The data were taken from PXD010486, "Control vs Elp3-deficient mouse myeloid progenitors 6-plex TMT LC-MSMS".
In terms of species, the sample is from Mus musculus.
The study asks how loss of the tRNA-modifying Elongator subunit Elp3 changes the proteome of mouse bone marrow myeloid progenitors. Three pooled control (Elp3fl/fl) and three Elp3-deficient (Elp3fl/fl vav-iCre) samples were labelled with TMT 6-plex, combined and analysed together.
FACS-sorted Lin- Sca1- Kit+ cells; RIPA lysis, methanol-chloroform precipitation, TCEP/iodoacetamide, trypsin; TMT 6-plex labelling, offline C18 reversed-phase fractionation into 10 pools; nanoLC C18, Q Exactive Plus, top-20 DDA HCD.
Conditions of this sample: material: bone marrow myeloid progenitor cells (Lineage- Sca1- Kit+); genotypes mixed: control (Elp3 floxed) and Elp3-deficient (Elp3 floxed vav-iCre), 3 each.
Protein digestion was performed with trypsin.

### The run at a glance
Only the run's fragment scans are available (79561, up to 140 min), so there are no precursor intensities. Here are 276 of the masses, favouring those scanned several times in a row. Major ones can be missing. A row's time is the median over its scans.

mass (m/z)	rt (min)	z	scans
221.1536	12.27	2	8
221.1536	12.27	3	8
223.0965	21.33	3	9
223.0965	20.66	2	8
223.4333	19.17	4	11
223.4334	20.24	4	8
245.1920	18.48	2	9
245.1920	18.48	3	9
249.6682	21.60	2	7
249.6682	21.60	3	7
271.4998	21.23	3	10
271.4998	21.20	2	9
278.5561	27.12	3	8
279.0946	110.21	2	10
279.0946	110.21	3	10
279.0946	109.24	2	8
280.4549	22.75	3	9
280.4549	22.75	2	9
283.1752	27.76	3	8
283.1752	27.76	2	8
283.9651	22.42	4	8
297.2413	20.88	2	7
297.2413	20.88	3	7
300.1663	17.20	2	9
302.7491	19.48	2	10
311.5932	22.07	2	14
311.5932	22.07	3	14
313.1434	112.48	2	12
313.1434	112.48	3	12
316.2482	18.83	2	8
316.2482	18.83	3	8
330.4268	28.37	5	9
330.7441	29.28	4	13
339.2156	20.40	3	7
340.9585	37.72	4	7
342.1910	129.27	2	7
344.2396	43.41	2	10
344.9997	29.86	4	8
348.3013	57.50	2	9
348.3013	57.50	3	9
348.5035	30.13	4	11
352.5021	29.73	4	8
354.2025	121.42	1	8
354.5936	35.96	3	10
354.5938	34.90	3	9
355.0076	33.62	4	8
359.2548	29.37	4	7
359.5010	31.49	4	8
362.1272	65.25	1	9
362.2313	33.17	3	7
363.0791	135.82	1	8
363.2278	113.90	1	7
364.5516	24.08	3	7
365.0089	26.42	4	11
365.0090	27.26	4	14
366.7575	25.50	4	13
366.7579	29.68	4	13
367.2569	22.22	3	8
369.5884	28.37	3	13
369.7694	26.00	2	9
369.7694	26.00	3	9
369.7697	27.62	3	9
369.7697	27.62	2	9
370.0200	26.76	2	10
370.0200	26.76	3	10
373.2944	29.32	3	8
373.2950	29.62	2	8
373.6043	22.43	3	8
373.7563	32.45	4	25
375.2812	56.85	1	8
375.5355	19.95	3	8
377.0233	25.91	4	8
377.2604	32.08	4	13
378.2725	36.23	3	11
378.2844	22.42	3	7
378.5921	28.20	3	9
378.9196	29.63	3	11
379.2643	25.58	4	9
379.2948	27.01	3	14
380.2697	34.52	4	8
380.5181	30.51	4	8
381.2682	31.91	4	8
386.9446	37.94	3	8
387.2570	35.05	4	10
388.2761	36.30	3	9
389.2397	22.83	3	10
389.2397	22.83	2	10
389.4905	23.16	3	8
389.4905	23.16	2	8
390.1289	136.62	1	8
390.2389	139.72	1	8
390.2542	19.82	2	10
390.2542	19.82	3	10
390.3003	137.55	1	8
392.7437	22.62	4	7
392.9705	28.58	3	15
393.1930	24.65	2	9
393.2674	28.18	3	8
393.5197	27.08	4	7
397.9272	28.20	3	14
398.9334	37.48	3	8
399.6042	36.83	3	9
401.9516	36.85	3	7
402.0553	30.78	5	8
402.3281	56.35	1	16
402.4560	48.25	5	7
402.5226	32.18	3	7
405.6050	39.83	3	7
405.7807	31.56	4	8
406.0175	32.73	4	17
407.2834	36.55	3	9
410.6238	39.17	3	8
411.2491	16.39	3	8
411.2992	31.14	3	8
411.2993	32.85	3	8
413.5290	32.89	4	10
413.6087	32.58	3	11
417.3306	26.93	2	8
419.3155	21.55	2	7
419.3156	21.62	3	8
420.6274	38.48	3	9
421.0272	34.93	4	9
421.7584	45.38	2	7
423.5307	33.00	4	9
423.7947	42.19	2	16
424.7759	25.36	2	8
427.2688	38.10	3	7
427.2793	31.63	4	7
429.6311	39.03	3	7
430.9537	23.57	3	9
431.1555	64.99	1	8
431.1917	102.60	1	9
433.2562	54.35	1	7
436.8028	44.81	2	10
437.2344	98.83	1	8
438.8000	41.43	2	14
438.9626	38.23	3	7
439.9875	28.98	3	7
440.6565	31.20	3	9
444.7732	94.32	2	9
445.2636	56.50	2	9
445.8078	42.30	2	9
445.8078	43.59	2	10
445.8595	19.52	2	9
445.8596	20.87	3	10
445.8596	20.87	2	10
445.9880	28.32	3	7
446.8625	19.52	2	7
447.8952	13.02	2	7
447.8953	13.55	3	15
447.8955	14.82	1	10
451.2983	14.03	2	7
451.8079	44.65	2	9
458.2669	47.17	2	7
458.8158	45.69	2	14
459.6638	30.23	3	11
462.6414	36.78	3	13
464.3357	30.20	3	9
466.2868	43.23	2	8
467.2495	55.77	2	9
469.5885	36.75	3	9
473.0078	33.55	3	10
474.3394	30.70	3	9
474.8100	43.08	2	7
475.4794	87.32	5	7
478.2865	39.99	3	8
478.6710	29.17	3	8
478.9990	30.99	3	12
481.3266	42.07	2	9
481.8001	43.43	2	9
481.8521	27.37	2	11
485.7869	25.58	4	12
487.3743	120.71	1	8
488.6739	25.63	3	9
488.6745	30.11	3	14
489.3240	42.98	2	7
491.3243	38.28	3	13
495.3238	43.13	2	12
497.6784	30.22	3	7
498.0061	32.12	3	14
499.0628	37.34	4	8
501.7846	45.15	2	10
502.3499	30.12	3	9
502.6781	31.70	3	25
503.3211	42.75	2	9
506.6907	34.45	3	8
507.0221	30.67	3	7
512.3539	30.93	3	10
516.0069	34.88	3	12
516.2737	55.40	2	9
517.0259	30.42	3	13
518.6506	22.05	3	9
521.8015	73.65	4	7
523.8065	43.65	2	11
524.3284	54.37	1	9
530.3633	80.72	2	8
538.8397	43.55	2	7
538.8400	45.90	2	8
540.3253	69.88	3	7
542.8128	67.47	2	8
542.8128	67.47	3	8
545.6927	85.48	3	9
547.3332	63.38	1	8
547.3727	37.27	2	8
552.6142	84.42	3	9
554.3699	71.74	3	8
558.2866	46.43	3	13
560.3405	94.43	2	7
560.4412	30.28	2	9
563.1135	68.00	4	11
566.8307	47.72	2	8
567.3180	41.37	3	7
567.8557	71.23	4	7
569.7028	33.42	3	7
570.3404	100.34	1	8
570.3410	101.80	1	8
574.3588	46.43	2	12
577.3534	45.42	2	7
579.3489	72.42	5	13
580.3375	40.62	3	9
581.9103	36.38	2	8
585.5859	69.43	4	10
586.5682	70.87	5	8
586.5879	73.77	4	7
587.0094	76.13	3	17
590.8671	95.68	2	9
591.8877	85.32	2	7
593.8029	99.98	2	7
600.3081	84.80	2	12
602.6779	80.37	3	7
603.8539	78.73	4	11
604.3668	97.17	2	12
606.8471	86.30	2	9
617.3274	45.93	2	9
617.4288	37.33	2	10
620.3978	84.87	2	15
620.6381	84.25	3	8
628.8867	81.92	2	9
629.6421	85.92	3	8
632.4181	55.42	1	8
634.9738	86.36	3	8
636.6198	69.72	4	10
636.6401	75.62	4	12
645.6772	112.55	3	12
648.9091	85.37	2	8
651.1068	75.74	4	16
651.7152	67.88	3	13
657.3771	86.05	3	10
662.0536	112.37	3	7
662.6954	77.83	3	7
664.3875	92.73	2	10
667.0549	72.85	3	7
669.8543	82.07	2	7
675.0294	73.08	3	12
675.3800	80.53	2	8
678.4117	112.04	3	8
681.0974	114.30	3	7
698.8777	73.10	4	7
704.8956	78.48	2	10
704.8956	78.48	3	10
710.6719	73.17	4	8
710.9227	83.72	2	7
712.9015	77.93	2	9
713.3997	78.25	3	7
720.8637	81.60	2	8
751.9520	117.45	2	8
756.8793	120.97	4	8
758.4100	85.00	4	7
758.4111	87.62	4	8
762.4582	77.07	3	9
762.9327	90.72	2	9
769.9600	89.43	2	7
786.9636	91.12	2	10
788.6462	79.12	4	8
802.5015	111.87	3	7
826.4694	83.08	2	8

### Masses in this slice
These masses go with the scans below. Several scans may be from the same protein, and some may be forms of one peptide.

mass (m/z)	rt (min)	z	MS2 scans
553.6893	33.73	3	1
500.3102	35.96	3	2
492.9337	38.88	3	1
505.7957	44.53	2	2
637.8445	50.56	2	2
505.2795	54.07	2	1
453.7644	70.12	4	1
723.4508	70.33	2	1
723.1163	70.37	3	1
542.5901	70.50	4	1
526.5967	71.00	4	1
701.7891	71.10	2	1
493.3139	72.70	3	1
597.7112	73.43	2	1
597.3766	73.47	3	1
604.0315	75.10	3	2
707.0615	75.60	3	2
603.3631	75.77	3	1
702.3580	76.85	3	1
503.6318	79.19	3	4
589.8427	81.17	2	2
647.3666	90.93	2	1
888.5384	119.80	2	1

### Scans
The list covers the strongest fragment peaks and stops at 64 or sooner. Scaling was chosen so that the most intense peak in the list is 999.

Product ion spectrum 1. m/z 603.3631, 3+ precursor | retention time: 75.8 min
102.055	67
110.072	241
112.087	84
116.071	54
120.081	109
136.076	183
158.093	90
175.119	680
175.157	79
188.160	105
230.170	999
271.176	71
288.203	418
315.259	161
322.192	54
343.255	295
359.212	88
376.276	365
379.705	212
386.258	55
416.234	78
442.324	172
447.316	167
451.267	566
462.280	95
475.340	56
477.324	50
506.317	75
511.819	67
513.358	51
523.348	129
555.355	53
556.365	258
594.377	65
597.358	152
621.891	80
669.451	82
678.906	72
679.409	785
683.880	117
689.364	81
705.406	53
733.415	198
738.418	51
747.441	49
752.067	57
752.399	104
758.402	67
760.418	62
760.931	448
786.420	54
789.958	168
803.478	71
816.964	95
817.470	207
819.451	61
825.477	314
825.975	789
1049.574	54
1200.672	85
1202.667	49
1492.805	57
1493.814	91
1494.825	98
Matched peaks: 175.12 y1; 288.20 y2; 451.27 y3; 462.28 y5 2+; 683.88 y9 2+; 733.42 y10 2+; 343.26 b1; 442.32 b2; 556.37 b3; 669.45 b4; 621.89 b7 2+; 679.41 b8 2+; 158.09 y1-NH3; 271.18 y2-NH3; 315.26 a1; 597.36 prec-H2O 3+; 689.36 int. SEK(tmt)D; 102.06 immonium E; 112.09 immonium R-NH3; 136.08 immonium Y; 230.17 intact tag
Rank 1: (tmt)-LVNLSEK(tmt)DYIR [99%]
From: Obg-like ATPase 1 (Ola1, Q9CZ30)

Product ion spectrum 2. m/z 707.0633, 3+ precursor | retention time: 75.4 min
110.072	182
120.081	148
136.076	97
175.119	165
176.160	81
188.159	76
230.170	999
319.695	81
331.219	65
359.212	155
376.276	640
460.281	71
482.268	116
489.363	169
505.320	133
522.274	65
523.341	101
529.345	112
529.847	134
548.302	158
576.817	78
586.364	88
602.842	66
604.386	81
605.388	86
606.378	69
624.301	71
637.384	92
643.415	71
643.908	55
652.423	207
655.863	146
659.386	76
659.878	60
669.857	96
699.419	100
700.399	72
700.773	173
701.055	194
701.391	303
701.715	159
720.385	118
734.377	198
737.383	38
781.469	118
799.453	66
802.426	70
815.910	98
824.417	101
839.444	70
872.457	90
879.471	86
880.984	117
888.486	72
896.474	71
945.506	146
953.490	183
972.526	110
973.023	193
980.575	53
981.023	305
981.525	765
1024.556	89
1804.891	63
Matched peaks: 376.28 y1; 489.36 y2; 652.42 y3; 781.47 y4; 1024.56 y6; 799.45 y9 2+; 880.98 y10 2+; 359.21 b1; 522.27 b2; 548.30 b5 2+; 576.82 b6 2+; 669.86 b7 2+; 734.38 b8 2+; 815.91 b9 2+; 872.46 b10 2+; 331.22 a1; 701.06 prec-H2O 3+; 701.39 prec-NH3 3+; 136.08 immonium Y; 230.17 intact tag
Rank 1: (tmt)-EYSK(tmt)EGWEYLK(tmt) [99%]
From: MICOS complex subunit MIC13 (Micos13, Q8R404)

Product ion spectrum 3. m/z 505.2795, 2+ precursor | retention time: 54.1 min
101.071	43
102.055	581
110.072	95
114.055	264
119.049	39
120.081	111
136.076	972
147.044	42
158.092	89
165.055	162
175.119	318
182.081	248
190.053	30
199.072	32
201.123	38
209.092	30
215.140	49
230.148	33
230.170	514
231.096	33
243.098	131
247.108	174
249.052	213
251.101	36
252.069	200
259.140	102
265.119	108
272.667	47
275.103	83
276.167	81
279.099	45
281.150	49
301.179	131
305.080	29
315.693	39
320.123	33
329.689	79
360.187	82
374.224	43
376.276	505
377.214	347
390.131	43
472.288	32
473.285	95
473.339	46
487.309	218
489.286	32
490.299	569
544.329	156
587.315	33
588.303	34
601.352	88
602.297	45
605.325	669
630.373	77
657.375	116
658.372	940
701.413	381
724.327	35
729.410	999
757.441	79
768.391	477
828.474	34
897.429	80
Matched peaks: 182.08 y1; 281.15 y2; 374.22 b2; 544.33 b4; 601.35 b5; 658.37 b6; 729.41 b7; 828.47 b8; 630.37 a6; 701.41 a7; 136.08 immonium Y; 230.17 intact tag
Rank 1: (tmt)-GSVAGGAVY [99%]
From: MICOS complex subunit MIC13 (Micos13, Q8R404)

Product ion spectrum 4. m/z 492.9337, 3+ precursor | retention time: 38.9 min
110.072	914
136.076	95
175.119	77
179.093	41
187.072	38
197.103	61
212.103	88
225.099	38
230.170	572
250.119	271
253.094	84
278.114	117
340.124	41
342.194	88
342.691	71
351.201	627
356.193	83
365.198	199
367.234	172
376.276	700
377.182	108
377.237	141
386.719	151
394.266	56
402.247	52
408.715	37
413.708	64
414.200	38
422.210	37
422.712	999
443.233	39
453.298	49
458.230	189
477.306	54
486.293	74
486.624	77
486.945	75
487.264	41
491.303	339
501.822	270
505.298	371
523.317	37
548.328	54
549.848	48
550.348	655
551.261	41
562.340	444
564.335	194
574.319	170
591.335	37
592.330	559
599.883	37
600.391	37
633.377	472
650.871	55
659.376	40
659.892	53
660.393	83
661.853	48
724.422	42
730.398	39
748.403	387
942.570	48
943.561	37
Matched peaks: 376.28 y1; 491.30 y2; 562.34 y3; 633.38 y4; 748.40 y5; 443.23 y6 2+; 377.24 b1; 505.30 b2; 592.33 b3; 365.20 b4 2+; 422.71 b5 2+; 458.23 b6 2+; 551.26 b8 2+; 730.40 y5-H2O; 574.32 b3-H2O; 356.19 b4-H2O 2+; 413.71 b5-H2O 2+; 414.20 b5-NH3 2+; 477.31 a2; 564.34 a3; 187.07 int. DA; 197.10 int. SH-CO; 225.10 int. SH; 253.09 int. HD; 340.12 int. SHD; 110.07 immonium H; 230.17 intact tag
Rank 1: (tmt)-FQSHDAADK(tmt) [99%]
From: Heterogeneous nuclear ribonucleoprotein A0 (Hnrnpa0, Q9CX86)

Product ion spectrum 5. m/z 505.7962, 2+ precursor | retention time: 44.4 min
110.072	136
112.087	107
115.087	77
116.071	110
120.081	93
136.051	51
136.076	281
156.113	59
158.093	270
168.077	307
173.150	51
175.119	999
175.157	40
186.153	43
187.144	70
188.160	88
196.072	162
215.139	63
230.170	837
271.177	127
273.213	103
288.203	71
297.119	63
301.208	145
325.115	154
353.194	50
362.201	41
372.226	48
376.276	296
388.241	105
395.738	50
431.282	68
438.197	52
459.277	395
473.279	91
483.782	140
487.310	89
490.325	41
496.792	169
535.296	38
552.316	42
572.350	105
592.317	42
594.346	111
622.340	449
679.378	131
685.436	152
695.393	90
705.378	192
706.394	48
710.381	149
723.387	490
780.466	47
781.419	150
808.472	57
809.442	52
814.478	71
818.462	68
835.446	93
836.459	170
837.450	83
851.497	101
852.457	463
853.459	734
Matched peaks: 175.12 y1; 288.20 y2; 552.32 y4; 710.38 y6; 301.21 b1; 388.24 b2; 459.28 b3; 622.34 b4; 723.39 b5; 158.09 y1-NH3; 271.18 y2-NH3; 372.23 y3-NH3; 705.38 b5-H2O; 818.46 b6-H2O; 273.21 a1; 431.28 a3; 594.35 a4; 695.39 a5; 496.79 prec-H2O 2+; 187.14 int. TL-CO; 215.14 int. TL; 112.09 immonium R-NH3; 136.08 immonium Y; 230.17 intact tag
Rank 1: (tmt)-ASAYTLR [99%]
From: Receptor-type tyrosine-protein phosphatase C (Ptprc, P06800)

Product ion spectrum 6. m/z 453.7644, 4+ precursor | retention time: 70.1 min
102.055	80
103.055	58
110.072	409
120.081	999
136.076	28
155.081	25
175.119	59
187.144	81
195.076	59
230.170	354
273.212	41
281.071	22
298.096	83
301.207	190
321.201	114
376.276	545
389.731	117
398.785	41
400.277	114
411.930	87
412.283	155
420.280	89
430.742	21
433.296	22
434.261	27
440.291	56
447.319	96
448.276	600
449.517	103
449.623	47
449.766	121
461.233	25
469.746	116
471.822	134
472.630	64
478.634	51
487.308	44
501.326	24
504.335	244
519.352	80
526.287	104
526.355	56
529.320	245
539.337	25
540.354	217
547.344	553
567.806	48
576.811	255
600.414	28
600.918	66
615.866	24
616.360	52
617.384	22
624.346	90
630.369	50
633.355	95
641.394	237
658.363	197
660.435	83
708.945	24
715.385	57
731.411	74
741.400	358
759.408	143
Matched peaks: 376.28 y1; 504.34 y2; 641.39 y3; 321.20 y3 2+; 389.73 y4 2+; 469.75 y5 2+; 526.29 y6 2+; 576.81 y7 2+; 633.36 y8 2+; 301.21 b1; 448.28 b2; 547.34 b3; 660.44 b4; 487.31 y2-NH3; 461.23 y5-NH3 2+; 567.81 y7-H2O 2+; 624.35 y8-H2O 2+; 273.21 a1; 420.28 a2; 519.35 a3; 298.10 int. C(cam)H; 110.07 immonium H; 120.08 immonium F; 230.17 intact tag
Rank 1: (tmt)-AFVLTLC(cam)HHQK(tmt) [99%]
From: Growth factor receptor-bound protein 10 (Grb10, Q60760)

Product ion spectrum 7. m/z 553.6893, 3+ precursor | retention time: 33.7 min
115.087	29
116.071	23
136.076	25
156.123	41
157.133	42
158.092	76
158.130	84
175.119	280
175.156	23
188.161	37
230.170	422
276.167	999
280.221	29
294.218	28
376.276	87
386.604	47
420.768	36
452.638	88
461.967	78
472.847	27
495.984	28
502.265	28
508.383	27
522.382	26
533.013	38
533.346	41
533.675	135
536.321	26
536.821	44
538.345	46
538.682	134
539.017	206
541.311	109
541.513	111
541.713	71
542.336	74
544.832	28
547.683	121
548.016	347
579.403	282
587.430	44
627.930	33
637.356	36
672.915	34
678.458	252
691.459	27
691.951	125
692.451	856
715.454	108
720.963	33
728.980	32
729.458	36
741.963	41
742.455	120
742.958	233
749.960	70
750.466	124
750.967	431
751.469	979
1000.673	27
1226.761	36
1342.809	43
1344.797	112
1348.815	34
Matched peaks: 175.12 y1; 276.17 y2; 502.27 y4; 536.82 y7 2+; 587.43 b1; 294.22 b1 2+; 472.85 b2 2+; 522.38 b3 2+; 579.40 b4 2+; 627.93 b5 2+; 692.45 b6 2+; 158.09 y1-NH3; 547.68 prec-H2O 3+; 548.02 prec-NH3 3+; 230.17 intact tag
Rank 1: (tmt)-K(tmt)K(tmt)VNPETR [99%]
From: Surfeit locus protein 1 (Surf1, P09925)

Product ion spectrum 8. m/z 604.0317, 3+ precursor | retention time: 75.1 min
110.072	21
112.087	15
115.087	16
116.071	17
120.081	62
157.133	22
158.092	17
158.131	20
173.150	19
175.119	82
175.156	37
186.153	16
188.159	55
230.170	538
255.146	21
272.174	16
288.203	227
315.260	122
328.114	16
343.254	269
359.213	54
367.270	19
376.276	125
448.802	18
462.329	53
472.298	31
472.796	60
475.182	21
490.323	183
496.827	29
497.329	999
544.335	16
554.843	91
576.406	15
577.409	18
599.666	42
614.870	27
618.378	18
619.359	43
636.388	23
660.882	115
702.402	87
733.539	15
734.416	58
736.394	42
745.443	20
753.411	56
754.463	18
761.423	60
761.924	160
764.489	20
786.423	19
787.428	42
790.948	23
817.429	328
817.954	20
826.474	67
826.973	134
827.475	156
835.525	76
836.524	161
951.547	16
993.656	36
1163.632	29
Matched peaks: 376.28 y1; 733.54 y2; 367.27 y2 2+; 448.80 y3 2+; 993.66 y4; 497.33 y4 2+; 554.84 y5 2+; 660.88 y7 2+; 734.42 y8 2+; 343.25 b1; 490.32 b2; 702.40 b4; 817.43 b5; 315.26 a1; 462.33 a2; 328.11 int. PDD; 475.18 int. FPDD; 618.38 int. PYK(tmt); 120.08 immonium F; 230.17 intact tag
Rank 1: (tmt)-LFPDDPYK(tmt)K(tmt) [99%]
From: Glutathione S-transferase omega-1 (Gsto1, O09131)

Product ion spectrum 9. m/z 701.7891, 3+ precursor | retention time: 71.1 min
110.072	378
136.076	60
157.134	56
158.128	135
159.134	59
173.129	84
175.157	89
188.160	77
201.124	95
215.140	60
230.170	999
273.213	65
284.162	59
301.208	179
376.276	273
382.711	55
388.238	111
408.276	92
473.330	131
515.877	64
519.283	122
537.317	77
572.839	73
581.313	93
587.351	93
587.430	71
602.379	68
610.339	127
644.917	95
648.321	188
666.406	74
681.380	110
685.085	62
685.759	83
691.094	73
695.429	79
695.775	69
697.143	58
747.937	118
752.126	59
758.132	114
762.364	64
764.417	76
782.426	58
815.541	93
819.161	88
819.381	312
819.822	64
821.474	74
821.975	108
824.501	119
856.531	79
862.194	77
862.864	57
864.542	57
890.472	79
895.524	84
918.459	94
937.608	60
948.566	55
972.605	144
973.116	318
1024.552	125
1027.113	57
Matched peaks: 376.28 y1; 515.88 y5 2+; 644.92 y7 2+; 587.43 b1; 815.54 b3; 408.28 b3 2+; 537.32 b5 2+; 572.84 b6 2+; 864.54 b9 2+; 230.17 intact tag
Rank 1: (tmt)-K(tmt)LDEEALLK(tmt)K(tmt) [90%]
From: U4/U6.U5 tri-snRNP-associated protein 1 (Sart1, Q9Z315)

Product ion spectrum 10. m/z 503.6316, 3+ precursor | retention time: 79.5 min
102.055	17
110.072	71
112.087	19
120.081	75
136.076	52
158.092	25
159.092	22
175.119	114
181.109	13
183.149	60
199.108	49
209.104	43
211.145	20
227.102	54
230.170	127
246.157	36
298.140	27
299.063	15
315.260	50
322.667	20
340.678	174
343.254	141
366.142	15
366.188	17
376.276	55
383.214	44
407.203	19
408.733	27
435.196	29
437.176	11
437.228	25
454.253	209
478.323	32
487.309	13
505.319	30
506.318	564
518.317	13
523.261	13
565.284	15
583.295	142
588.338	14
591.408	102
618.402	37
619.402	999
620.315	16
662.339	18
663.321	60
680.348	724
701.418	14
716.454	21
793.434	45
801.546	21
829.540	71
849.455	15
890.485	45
Matched peaks: 175.12 y1; 246.16 y2; 383.21 y3; 454.25 y4; 583.30 y5; 680.35 y6; 340.68 y6 2+; 793.43 y7; 890.49 y8; 343.25 b1; 506.32 b2; 619.40 b3; 716.45 b4; 829.54 b5; 158.09 y1-NH3; 366.19 y3-NH3; 437.23 y4-NH3; 565.28 y5-H2O; 662.34 y6-H2O; 663.32 y6-NH3; 315.26 a1; 478.32 a2; 591.41 a3; 801.55 a5; 181.11 int. AH-CO; 183.15 int. IP-CO; 199.11 int. PE-CO; 209.10 int. AH; 211.15 int. IP; 227.10 int. PE; 298.14 int. PEA; 435.20 int. PEAH; 102.06 immonium E; 110.07 immonium H; 112.09 immonium R-NH3; 136.08 immonium Y; 230.17 intact tag
Rank 1: (tmt)-IYIPLPEAHAR [99%]
From: Vacuolar protein sorting-associated protein 4B (Vps4b, P46467)

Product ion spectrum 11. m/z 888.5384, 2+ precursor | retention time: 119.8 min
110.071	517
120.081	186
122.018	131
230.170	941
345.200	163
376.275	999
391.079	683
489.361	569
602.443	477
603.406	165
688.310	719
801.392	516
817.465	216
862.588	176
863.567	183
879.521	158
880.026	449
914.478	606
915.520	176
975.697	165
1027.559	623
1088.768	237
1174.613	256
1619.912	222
Matched peaks: 376.28 y1; 489.36 y2; 602.44 y3; 862.59 y5; 1088.77 y7; 345.20 b1; 688.31 b4; 801.39 b5; 914.48 b6; 1027.56 b7; 1174.61 b8; 879.52 prec-H2O 2+; 880.03 prec-NH3 2+; 120.08 immonium F; 230.17 intact tag
Rank 1: (tmt)-DNNDLLLFILK(tmt) [99%]
From: DNA replication licensing factor MCM2 (Mcm2, P97310)

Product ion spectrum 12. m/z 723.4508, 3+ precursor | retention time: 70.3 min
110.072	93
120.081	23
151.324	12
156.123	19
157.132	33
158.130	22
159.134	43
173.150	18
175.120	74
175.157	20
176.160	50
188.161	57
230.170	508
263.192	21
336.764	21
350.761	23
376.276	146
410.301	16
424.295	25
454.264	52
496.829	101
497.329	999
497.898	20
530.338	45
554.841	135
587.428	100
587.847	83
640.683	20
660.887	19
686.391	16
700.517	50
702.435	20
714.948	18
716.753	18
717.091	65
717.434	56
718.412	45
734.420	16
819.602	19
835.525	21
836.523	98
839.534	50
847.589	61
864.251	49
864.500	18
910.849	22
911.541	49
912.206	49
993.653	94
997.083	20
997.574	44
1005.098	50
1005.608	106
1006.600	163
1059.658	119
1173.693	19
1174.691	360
Matched peaks: 376.28 y1; 993.65 y4; 497.33 y4 2+; 554.84 y5 2+; 660.89 y7 2+; 734.42 y8 2+; 587.43 b1; 700.52 b2; 350.76 b2 2+; 847.59 b3; 424.30 b3 2+; 1059.66 b5; 530.34 b5 2+; 1174.69 b6; 587.85 b6 2+; 819.60 a3; 717.43 prec-NH3 3+; 120.08 immonium F; 230.17 intact tag
Rank 1: (tmt)-K(tmt)LFPDDPYK(tmt)K(tmt) at M+1 [99%]
From: Glutathione S-transferase omega-1 (Gsto1, O09131)

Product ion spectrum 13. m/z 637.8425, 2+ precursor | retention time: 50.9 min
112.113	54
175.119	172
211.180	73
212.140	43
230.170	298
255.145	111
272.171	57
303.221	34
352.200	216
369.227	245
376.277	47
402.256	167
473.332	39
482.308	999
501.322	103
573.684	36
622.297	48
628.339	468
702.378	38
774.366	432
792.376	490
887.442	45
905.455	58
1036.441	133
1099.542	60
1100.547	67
Matched peaks: nothing assigned
Rank 1: no peptide assigned

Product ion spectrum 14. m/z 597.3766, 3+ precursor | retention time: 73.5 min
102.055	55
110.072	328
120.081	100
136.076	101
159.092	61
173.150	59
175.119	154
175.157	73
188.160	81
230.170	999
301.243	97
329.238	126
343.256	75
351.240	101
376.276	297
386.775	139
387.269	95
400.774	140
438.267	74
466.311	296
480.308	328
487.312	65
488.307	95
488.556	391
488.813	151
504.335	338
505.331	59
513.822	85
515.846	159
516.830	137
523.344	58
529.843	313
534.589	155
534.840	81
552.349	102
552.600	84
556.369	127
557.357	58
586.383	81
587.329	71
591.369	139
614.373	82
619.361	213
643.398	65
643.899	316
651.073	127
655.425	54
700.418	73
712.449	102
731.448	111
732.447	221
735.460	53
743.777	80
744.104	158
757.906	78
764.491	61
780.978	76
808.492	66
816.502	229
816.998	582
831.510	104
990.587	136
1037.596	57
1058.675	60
Matched peaks: 376.28 y1; 504.34 y2; 619.36 y3; 732.45 y4; 831.51 y5; 731.45 y8 2+; 329.24 b1; 387.27 b3 2+; 480.31 b4 2+; 1058.68 b5; 529.84 b5 2+; 586.38 b6 2+; 643.90 b7 2+; 487.31 y2-NH3; 301.24 a1; 591.37 prec-H2O 3+; 159.09 immonium W; 230.17 intact tag
Rank 1: (tmt)-VK(tmt)SWVIDQK(tmt) [99%]
From: Obg-like ATPase 1 (Ola1, Q9CZ30)

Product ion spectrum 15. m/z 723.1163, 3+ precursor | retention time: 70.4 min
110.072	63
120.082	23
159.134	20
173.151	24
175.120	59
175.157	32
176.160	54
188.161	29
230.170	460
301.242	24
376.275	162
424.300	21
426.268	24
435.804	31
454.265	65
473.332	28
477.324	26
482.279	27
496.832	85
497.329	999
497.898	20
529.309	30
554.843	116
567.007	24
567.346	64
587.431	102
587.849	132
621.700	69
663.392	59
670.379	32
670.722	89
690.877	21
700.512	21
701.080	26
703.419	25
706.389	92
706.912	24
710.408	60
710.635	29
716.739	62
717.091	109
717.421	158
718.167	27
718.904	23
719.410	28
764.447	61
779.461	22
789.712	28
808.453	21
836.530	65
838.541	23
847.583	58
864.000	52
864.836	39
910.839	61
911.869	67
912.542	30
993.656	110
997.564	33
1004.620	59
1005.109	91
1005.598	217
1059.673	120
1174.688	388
Relative to scan 8, the neutral mass is about 357.25 Da heavier. The peaks in common include that scan's y1, y4, y4 2+ and y5 2+. Moved by the same mass: that scan's b1 to 700.51 (b2 here), b2 to 847.58 (b3 here), b4 to 1059.67 (b5 here), b5 to 1174.69 (b6 here).
Matched peaks: 376.28 y1; 993.66 y4; 497.33 y4 2+; 554.84 y5 2+; 587.43 b1; 700.51 b2; 847.58 b3; 424.30 b3 2+; 1059.67 b5; 1174.69 b6; 587.85 b6 2+; 120.08 immonium F; 230.17 intact tag
Rank 1: (tmt)-K(tmt)LFPDDPYK(tmt)K(tmt) [98%]
From: Glutathione S-transferase omega-1 (Gsto1, O09131)

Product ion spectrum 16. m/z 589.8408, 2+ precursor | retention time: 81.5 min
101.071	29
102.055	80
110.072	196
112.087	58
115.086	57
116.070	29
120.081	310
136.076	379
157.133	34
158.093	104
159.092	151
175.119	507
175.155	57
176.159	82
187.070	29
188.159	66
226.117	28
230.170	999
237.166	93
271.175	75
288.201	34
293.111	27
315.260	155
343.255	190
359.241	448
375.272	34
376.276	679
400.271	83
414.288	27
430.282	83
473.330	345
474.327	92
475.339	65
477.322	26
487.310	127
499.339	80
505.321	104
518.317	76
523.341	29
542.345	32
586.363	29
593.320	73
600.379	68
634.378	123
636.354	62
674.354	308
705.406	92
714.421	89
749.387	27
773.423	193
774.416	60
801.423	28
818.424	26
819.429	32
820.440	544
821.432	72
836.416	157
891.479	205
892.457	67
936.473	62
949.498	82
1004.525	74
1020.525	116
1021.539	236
Matched peaks: 175.12 y1; 288.20 y2; 359.24 y3; 749.39 y7; 836.42 y8; 343.26 b1; 430.28 b2; 487.31 b3; 634.38 b4; 705.41 b5; 820.44 b6; 891.48 b7; 158.09 y1-NH3; 271.18 y2-NH3; 674.35 y6-H2O; 818.42 y8-H2O; 315.26 a1; 112.09 immonium R-NH3; 120.08 immonium F; 230.17 intact tag
Rank 1: (tmt)-LSGFADALR [99%]
From: A-kinase anchoring protein 17A (Akap17a, A0AAA9WW07)

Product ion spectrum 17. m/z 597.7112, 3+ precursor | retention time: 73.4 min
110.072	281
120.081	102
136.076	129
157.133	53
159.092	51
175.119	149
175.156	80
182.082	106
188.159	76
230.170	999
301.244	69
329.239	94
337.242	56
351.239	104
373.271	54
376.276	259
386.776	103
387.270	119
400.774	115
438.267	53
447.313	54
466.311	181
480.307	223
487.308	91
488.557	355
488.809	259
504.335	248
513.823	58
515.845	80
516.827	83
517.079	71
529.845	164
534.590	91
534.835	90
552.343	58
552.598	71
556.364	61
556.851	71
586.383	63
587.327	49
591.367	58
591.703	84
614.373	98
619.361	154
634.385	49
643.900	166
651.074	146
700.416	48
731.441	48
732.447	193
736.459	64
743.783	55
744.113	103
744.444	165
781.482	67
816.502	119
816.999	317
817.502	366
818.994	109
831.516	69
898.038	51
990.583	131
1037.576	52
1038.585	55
Matched peaks: 376.28 y1; 504.34 y2; 619.36 y3; 732.45 y4; 831.52 y5; 731.44 y8 2+; 329.24 b1; 387.27 b3 2+; 480.31 b4 2+; 529.85 b5 2+; 586.38 b6 2+; 643.90 b7 2+; 487.31 y2-NH3; 301.24 a1; 591.37 prec-H2O 3+; 591.70 prec-NH3 3+; 159.09 immonium W; 230.17 intact tag
Rank 1: (tmt)-VK(tmt)SWVIDQK(tmt) at M+1 [99%]
From: Obg-like ATPase 1 (Ola1, Q9CZ30)

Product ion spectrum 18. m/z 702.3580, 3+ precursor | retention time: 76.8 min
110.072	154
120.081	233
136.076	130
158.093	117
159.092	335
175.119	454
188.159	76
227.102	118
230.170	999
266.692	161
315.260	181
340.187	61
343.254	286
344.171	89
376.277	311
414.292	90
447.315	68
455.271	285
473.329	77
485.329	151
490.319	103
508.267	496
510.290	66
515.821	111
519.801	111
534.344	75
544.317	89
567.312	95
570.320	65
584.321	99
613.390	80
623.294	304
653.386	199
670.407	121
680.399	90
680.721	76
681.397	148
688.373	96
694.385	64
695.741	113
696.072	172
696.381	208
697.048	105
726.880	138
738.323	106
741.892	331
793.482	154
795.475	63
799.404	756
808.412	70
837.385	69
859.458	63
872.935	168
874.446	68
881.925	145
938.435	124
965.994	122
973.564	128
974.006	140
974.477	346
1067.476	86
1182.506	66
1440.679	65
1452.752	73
Matched peaks: 175.12 y1; 508.27 y3; 623.29 y4; 738.32 y5; 837.39 y6; 938.44 y7; 1067.48 y8; 1182.51 y9; 343.25 b1; 414.29 b2; 485.33 b3; 613.39 b4; 670.41 b5; 519.80 b8 2+; 584.32 b9 2+; 741.89 b12 2+; 799.40 b13 2+; 872.94 b14 2+; 158.09 y1-NH3; 344.17 y2-NH3; 653.39 b5-NH3; 315.26 a1; 120.08 immonium F; 159.09 immonium W; 230.17 intact tag
Rank 1: (tmt)-IAAQGPRDETVDDFWR [99%]
From: Receptor-type tyrosine-protein phosphatase C (Ptprc, P06800)

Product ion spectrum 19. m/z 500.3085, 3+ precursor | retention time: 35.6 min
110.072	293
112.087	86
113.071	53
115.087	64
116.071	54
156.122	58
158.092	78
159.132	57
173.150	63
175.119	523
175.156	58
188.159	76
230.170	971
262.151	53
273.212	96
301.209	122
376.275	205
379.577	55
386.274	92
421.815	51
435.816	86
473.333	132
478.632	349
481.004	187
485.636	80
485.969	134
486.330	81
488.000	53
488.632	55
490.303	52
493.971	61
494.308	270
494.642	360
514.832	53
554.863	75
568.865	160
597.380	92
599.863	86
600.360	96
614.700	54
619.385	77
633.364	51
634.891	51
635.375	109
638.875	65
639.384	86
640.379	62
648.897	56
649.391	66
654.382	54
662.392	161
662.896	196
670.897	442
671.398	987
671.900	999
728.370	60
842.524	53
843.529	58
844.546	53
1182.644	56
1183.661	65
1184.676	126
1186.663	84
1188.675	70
Matched peaks: 175.12 y1; 262.15 y2; 728.37 y6; 599.86 y8 2+; 301.21 b1; 386.27 b3 2+; 435.82 b4 2+; 568.87 b6 2+; 619.39 b7 2+; 662.90 b8 2+; 158.09 y1-NH3; 654.38 b8-NH3 2+; 273.21 a1; 494.31 prec-H2O 3+; 494.64 prec-NH3 3+; 110.07 immonium H; 112.09 immonium R-NH3; 230.17 intact tag; 600.36 y8 2+ isotope
Rank 1: (tmt)-ALK(tmt)VEHTSR [98%]
From: Transcriptional repressor p66 alpha (Gatad2a, Q8CHY6)

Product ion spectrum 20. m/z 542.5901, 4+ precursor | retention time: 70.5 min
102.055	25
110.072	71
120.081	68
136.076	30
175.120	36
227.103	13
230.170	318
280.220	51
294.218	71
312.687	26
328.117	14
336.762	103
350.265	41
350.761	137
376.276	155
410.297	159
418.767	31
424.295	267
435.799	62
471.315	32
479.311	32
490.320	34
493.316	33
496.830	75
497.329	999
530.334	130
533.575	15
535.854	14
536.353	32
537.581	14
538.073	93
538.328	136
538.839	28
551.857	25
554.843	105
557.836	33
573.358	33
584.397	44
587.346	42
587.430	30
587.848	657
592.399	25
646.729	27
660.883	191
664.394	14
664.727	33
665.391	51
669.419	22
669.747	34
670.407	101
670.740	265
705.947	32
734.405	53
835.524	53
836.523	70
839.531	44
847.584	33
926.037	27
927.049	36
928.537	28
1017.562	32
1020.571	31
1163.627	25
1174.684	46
Same neutral mass as scan 15, in a different charge state and at about the same time. The peaks in common include that scan's b1, b3, b3 2+, b6, b6 2+, y1, y4 2+ and y5 2+.
Matched peaks: 376.28 y1; 497.33 y4 2+; 554.84 y5 2+; 660.88 y7 2+; 587.43 b1; 294.22 b1 2+; 350.76 b2 2+; 847.58 b3; 424.30 b3 2+; 530.33 b5 2+; 1174.68 b6; 587.85 b6 2+; 538.33 prec-NH3 4+; 328.12 int. PDD; 120.08 immonium F; 136.08 immonium Y; 230.17 intact tag
Rank 1: (tmt)-K(tmt)LFPDDPYK(tmt)K(tmt) [98%]
From: Glutathione S-transferase omega-1 (Gsto1, O09131)

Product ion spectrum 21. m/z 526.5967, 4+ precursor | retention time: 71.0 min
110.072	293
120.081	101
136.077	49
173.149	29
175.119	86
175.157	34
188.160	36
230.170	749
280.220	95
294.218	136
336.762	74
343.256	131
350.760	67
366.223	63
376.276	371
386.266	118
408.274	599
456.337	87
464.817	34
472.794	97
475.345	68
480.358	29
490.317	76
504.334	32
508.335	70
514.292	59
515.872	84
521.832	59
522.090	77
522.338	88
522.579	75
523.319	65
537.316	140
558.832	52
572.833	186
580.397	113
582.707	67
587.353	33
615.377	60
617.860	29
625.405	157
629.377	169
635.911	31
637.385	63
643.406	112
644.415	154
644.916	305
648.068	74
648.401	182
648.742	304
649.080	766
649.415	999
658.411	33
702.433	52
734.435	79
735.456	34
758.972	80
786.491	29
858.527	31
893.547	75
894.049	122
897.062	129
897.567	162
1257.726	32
Same neutral mass as scan 9, at another charge and at about the same time. Shared peaks include scan 9's b3 2+, b5 2+, b6 2+, y1, y5 2+ and y7 2+.
Matched peaks: 376.28 y1; 480.36 y4 2+; 515.87 y5 2+; 580.40 y6 2+; 644.92 y7 2+; 702.43 y8 2+; 758.97 y9 2+; 294.22 b1 2+; 350.76 b2 2+; 408.27 b3 2+; 472.79 b4 2+; 537.32 b5 2+; 572.83 b6 2+; 629.38 b7 2+; 635.91 y7-H2O 2+; 522.09 prec-H2O 4+; 522.34 prec-NH3 4+; 230.17 intact tag
Rank 1: (tmt)-K(tmt)LDEEALLK(tmt)K(tmt) [99%]
From: U4/U6.U5 tri-snRNP-associated protein 1 (Sart1, Q9Z315)

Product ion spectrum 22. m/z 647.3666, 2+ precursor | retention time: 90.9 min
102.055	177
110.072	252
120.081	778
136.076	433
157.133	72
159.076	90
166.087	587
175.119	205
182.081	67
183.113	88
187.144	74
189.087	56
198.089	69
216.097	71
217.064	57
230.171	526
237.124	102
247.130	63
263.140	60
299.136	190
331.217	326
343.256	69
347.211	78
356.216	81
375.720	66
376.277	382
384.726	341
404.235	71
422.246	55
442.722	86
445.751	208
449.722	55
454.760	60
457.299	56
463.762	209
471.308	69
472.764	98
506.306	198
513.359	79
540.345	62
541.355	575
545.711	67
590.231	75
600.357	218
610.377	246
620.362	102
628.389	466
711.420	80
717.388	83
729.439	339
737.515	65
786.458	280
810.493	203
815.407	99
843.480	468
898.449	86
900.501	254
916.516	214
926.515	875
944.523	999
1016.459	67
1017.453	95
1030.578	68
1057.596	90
Matched peaks: 166.09 y1; 237.12 y2; 331.22 b1; 541.36 b3; 628.39 b4; 729.44 b5; 786.46 b6; 843.48 b7; 944.52 b8; 610.38 b4-H2O; 711.42 b5-H2O; 926.52 b8-H2O; 513.36 a3; 159.08 int. TG; 189.09 int. ST; 198.09 int. TGG-H2O; 216.10 int. TGG; 120.08 immonium F; 230.17 intact tag
Rank 1: (tmt)-TPLSTGGTLAF [99%]
From: Transcriptional repressor p66 alpha (Gatad2a, Q8CHY6)

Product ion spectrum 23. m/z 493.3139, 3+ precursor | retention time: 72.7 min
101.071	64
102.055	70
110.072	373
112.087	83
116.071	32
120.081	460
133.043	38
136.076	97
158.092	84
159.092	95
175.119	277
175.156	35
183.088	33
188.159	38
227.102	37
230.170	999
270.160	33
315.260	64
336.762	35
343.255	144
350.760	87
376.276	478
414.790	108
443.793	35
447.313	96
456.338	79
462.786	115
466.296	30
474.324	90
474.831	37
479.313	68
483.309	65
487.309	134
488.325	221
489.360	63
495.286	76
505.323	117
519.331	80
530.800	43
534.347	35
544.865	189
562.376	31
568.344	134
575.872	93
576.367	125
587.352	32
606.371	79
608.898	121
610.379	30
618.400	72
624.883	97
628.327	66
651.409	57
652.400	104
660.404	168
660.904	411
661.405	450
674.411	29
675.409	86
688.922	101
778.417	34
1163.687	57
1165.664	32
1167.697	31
Matched peaks: 175.12 y1; 778.42 y6; 568.34 y7 2+; 343.26 b1; 350.76 b2 2+; 414.79 b3 2+; 488.33 b4 2+; 544.87 b5 2+; 608.90 b6 2+; 158.09 y1-NH3; 479.31 b4-H2O 2+; 315.26 a1; 487.31 prec-H2O 3+; 101.07 immonium Q; 112.09 immonium R-NH3; 120.08 immonium F; 230.17 intact tag
Rank 1: (tmt)-IK(tmt)QFLQSR [99%]
From: Signal transducer and activator of transcription 3 (Stat3, P42227)

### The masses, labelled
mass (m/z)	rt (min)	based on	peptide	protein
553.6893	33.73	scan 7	(tmt)-K(tmt)K(tmt)VNPETR	Surf1
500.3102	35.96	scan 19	(tmt)-ALK(tmt)VEHTSR	Gatad2a
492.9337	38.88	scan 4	(tmt)-FQSHDAADK(tmt)	Hnrnpa0
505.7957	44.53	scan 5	(tmt)-ASAYTLR	Ptprc
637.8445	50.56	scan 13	unlabelled	-
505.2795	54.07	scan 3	(tmt)-GSVAGGAVY	Micos13
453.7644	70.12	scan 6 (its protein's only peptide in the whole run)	(tmt)-AFVLTLC(cam)HHQK(tmt)	Grb10 (rests on one peptide)
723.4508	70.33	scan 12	(tmt)-K(tmt)LFPDDPYK(tmt)K(tmt) at M+1	Gsto1
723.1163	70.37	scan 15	(tmt)-K(tmt)LFPDDPYK(tmt)K(tmt)	Gsto1
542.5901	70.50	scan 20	(tmt)-K(tmt)LFPDDPYK(tmt)K(tmt)	Gsto1
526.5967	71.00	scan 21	(tmt)-K(tmt)LDEEALLK(tmt)K(tmt)	Sart1
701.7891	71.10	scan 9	(tmt)-K(tmt)LDEEALLK(tmt)K(tmt)	Sart1
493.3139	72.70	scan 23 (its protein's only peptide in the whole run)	(tmt)-IK(tmt)QFLQSR	Stat3 (rests on one peptide)
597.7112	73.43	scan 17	(tmt)-VK(tmt)SWVIDQK(tmt) at M+1	Ola1
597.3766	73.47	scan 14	(tmt)-VK(tmt)SWVIDQK(tmt)	Ola1
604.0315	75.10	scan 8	(tmt)-LFPDDPYK(tmt)K(tmt)	Gsto1
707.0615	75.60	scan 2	(tmt)-EYSK(tmt)EGWEYLK(tmt)	Micos13
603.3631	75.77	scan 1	(tmt)-LVNLSEK(tmt)DYIR	Ola1
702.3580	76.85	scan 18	(tmt)-IAAQGPRDETVDDFWR	Ptprc
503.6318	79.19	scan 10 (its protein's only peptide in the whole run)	(tmt)-IYIPLPEAHAR	Vps4b (rests on one peptide)
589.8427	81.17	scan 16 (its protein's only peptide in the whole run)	(tmt)-LSGFADALR	Akap17a (rests on one peptide)
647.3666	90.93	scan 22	(tmt)-TPLSTGGTLAF	Gatad2a
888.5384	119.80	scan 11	(tmt)-DNNDLLLFILK(tmt)	Mcm2

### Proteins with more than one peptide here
- Scans 1, 14 and 17: 2 peptides of Obg-like ATPase 1 (Ola1, Q9CZ30). These scans cover residues 189-197 and 228-238 of its 396 residues.
- Scans 2 and 3: 2 peptides of MICOS complex subunit MIC13 (Micos13, Q8R404). These scans cover residues 15-23 and 105-115 of its 119 residues.
- Scans 5 and 18: 2 peptides of Receptor-type tyrosine-protein phosphatase C (Ptprc, P06800). These scans cover residues 712-727 and 1085-1091 of its 1293 residues.
- Scans 8, 12, 15 and 20: 2 peptides of Glutathione S-transferase omega-1 (Gsto1, O09131). These scans cover residues 101-110 of its 240 residues.
- Scans 19 and 22: 2 peptides of Transcriptional repressor p66 alpha (Gatad2a, Q8CHY6). These scans cover residues 447-455 and 582-592 of its 629 residues.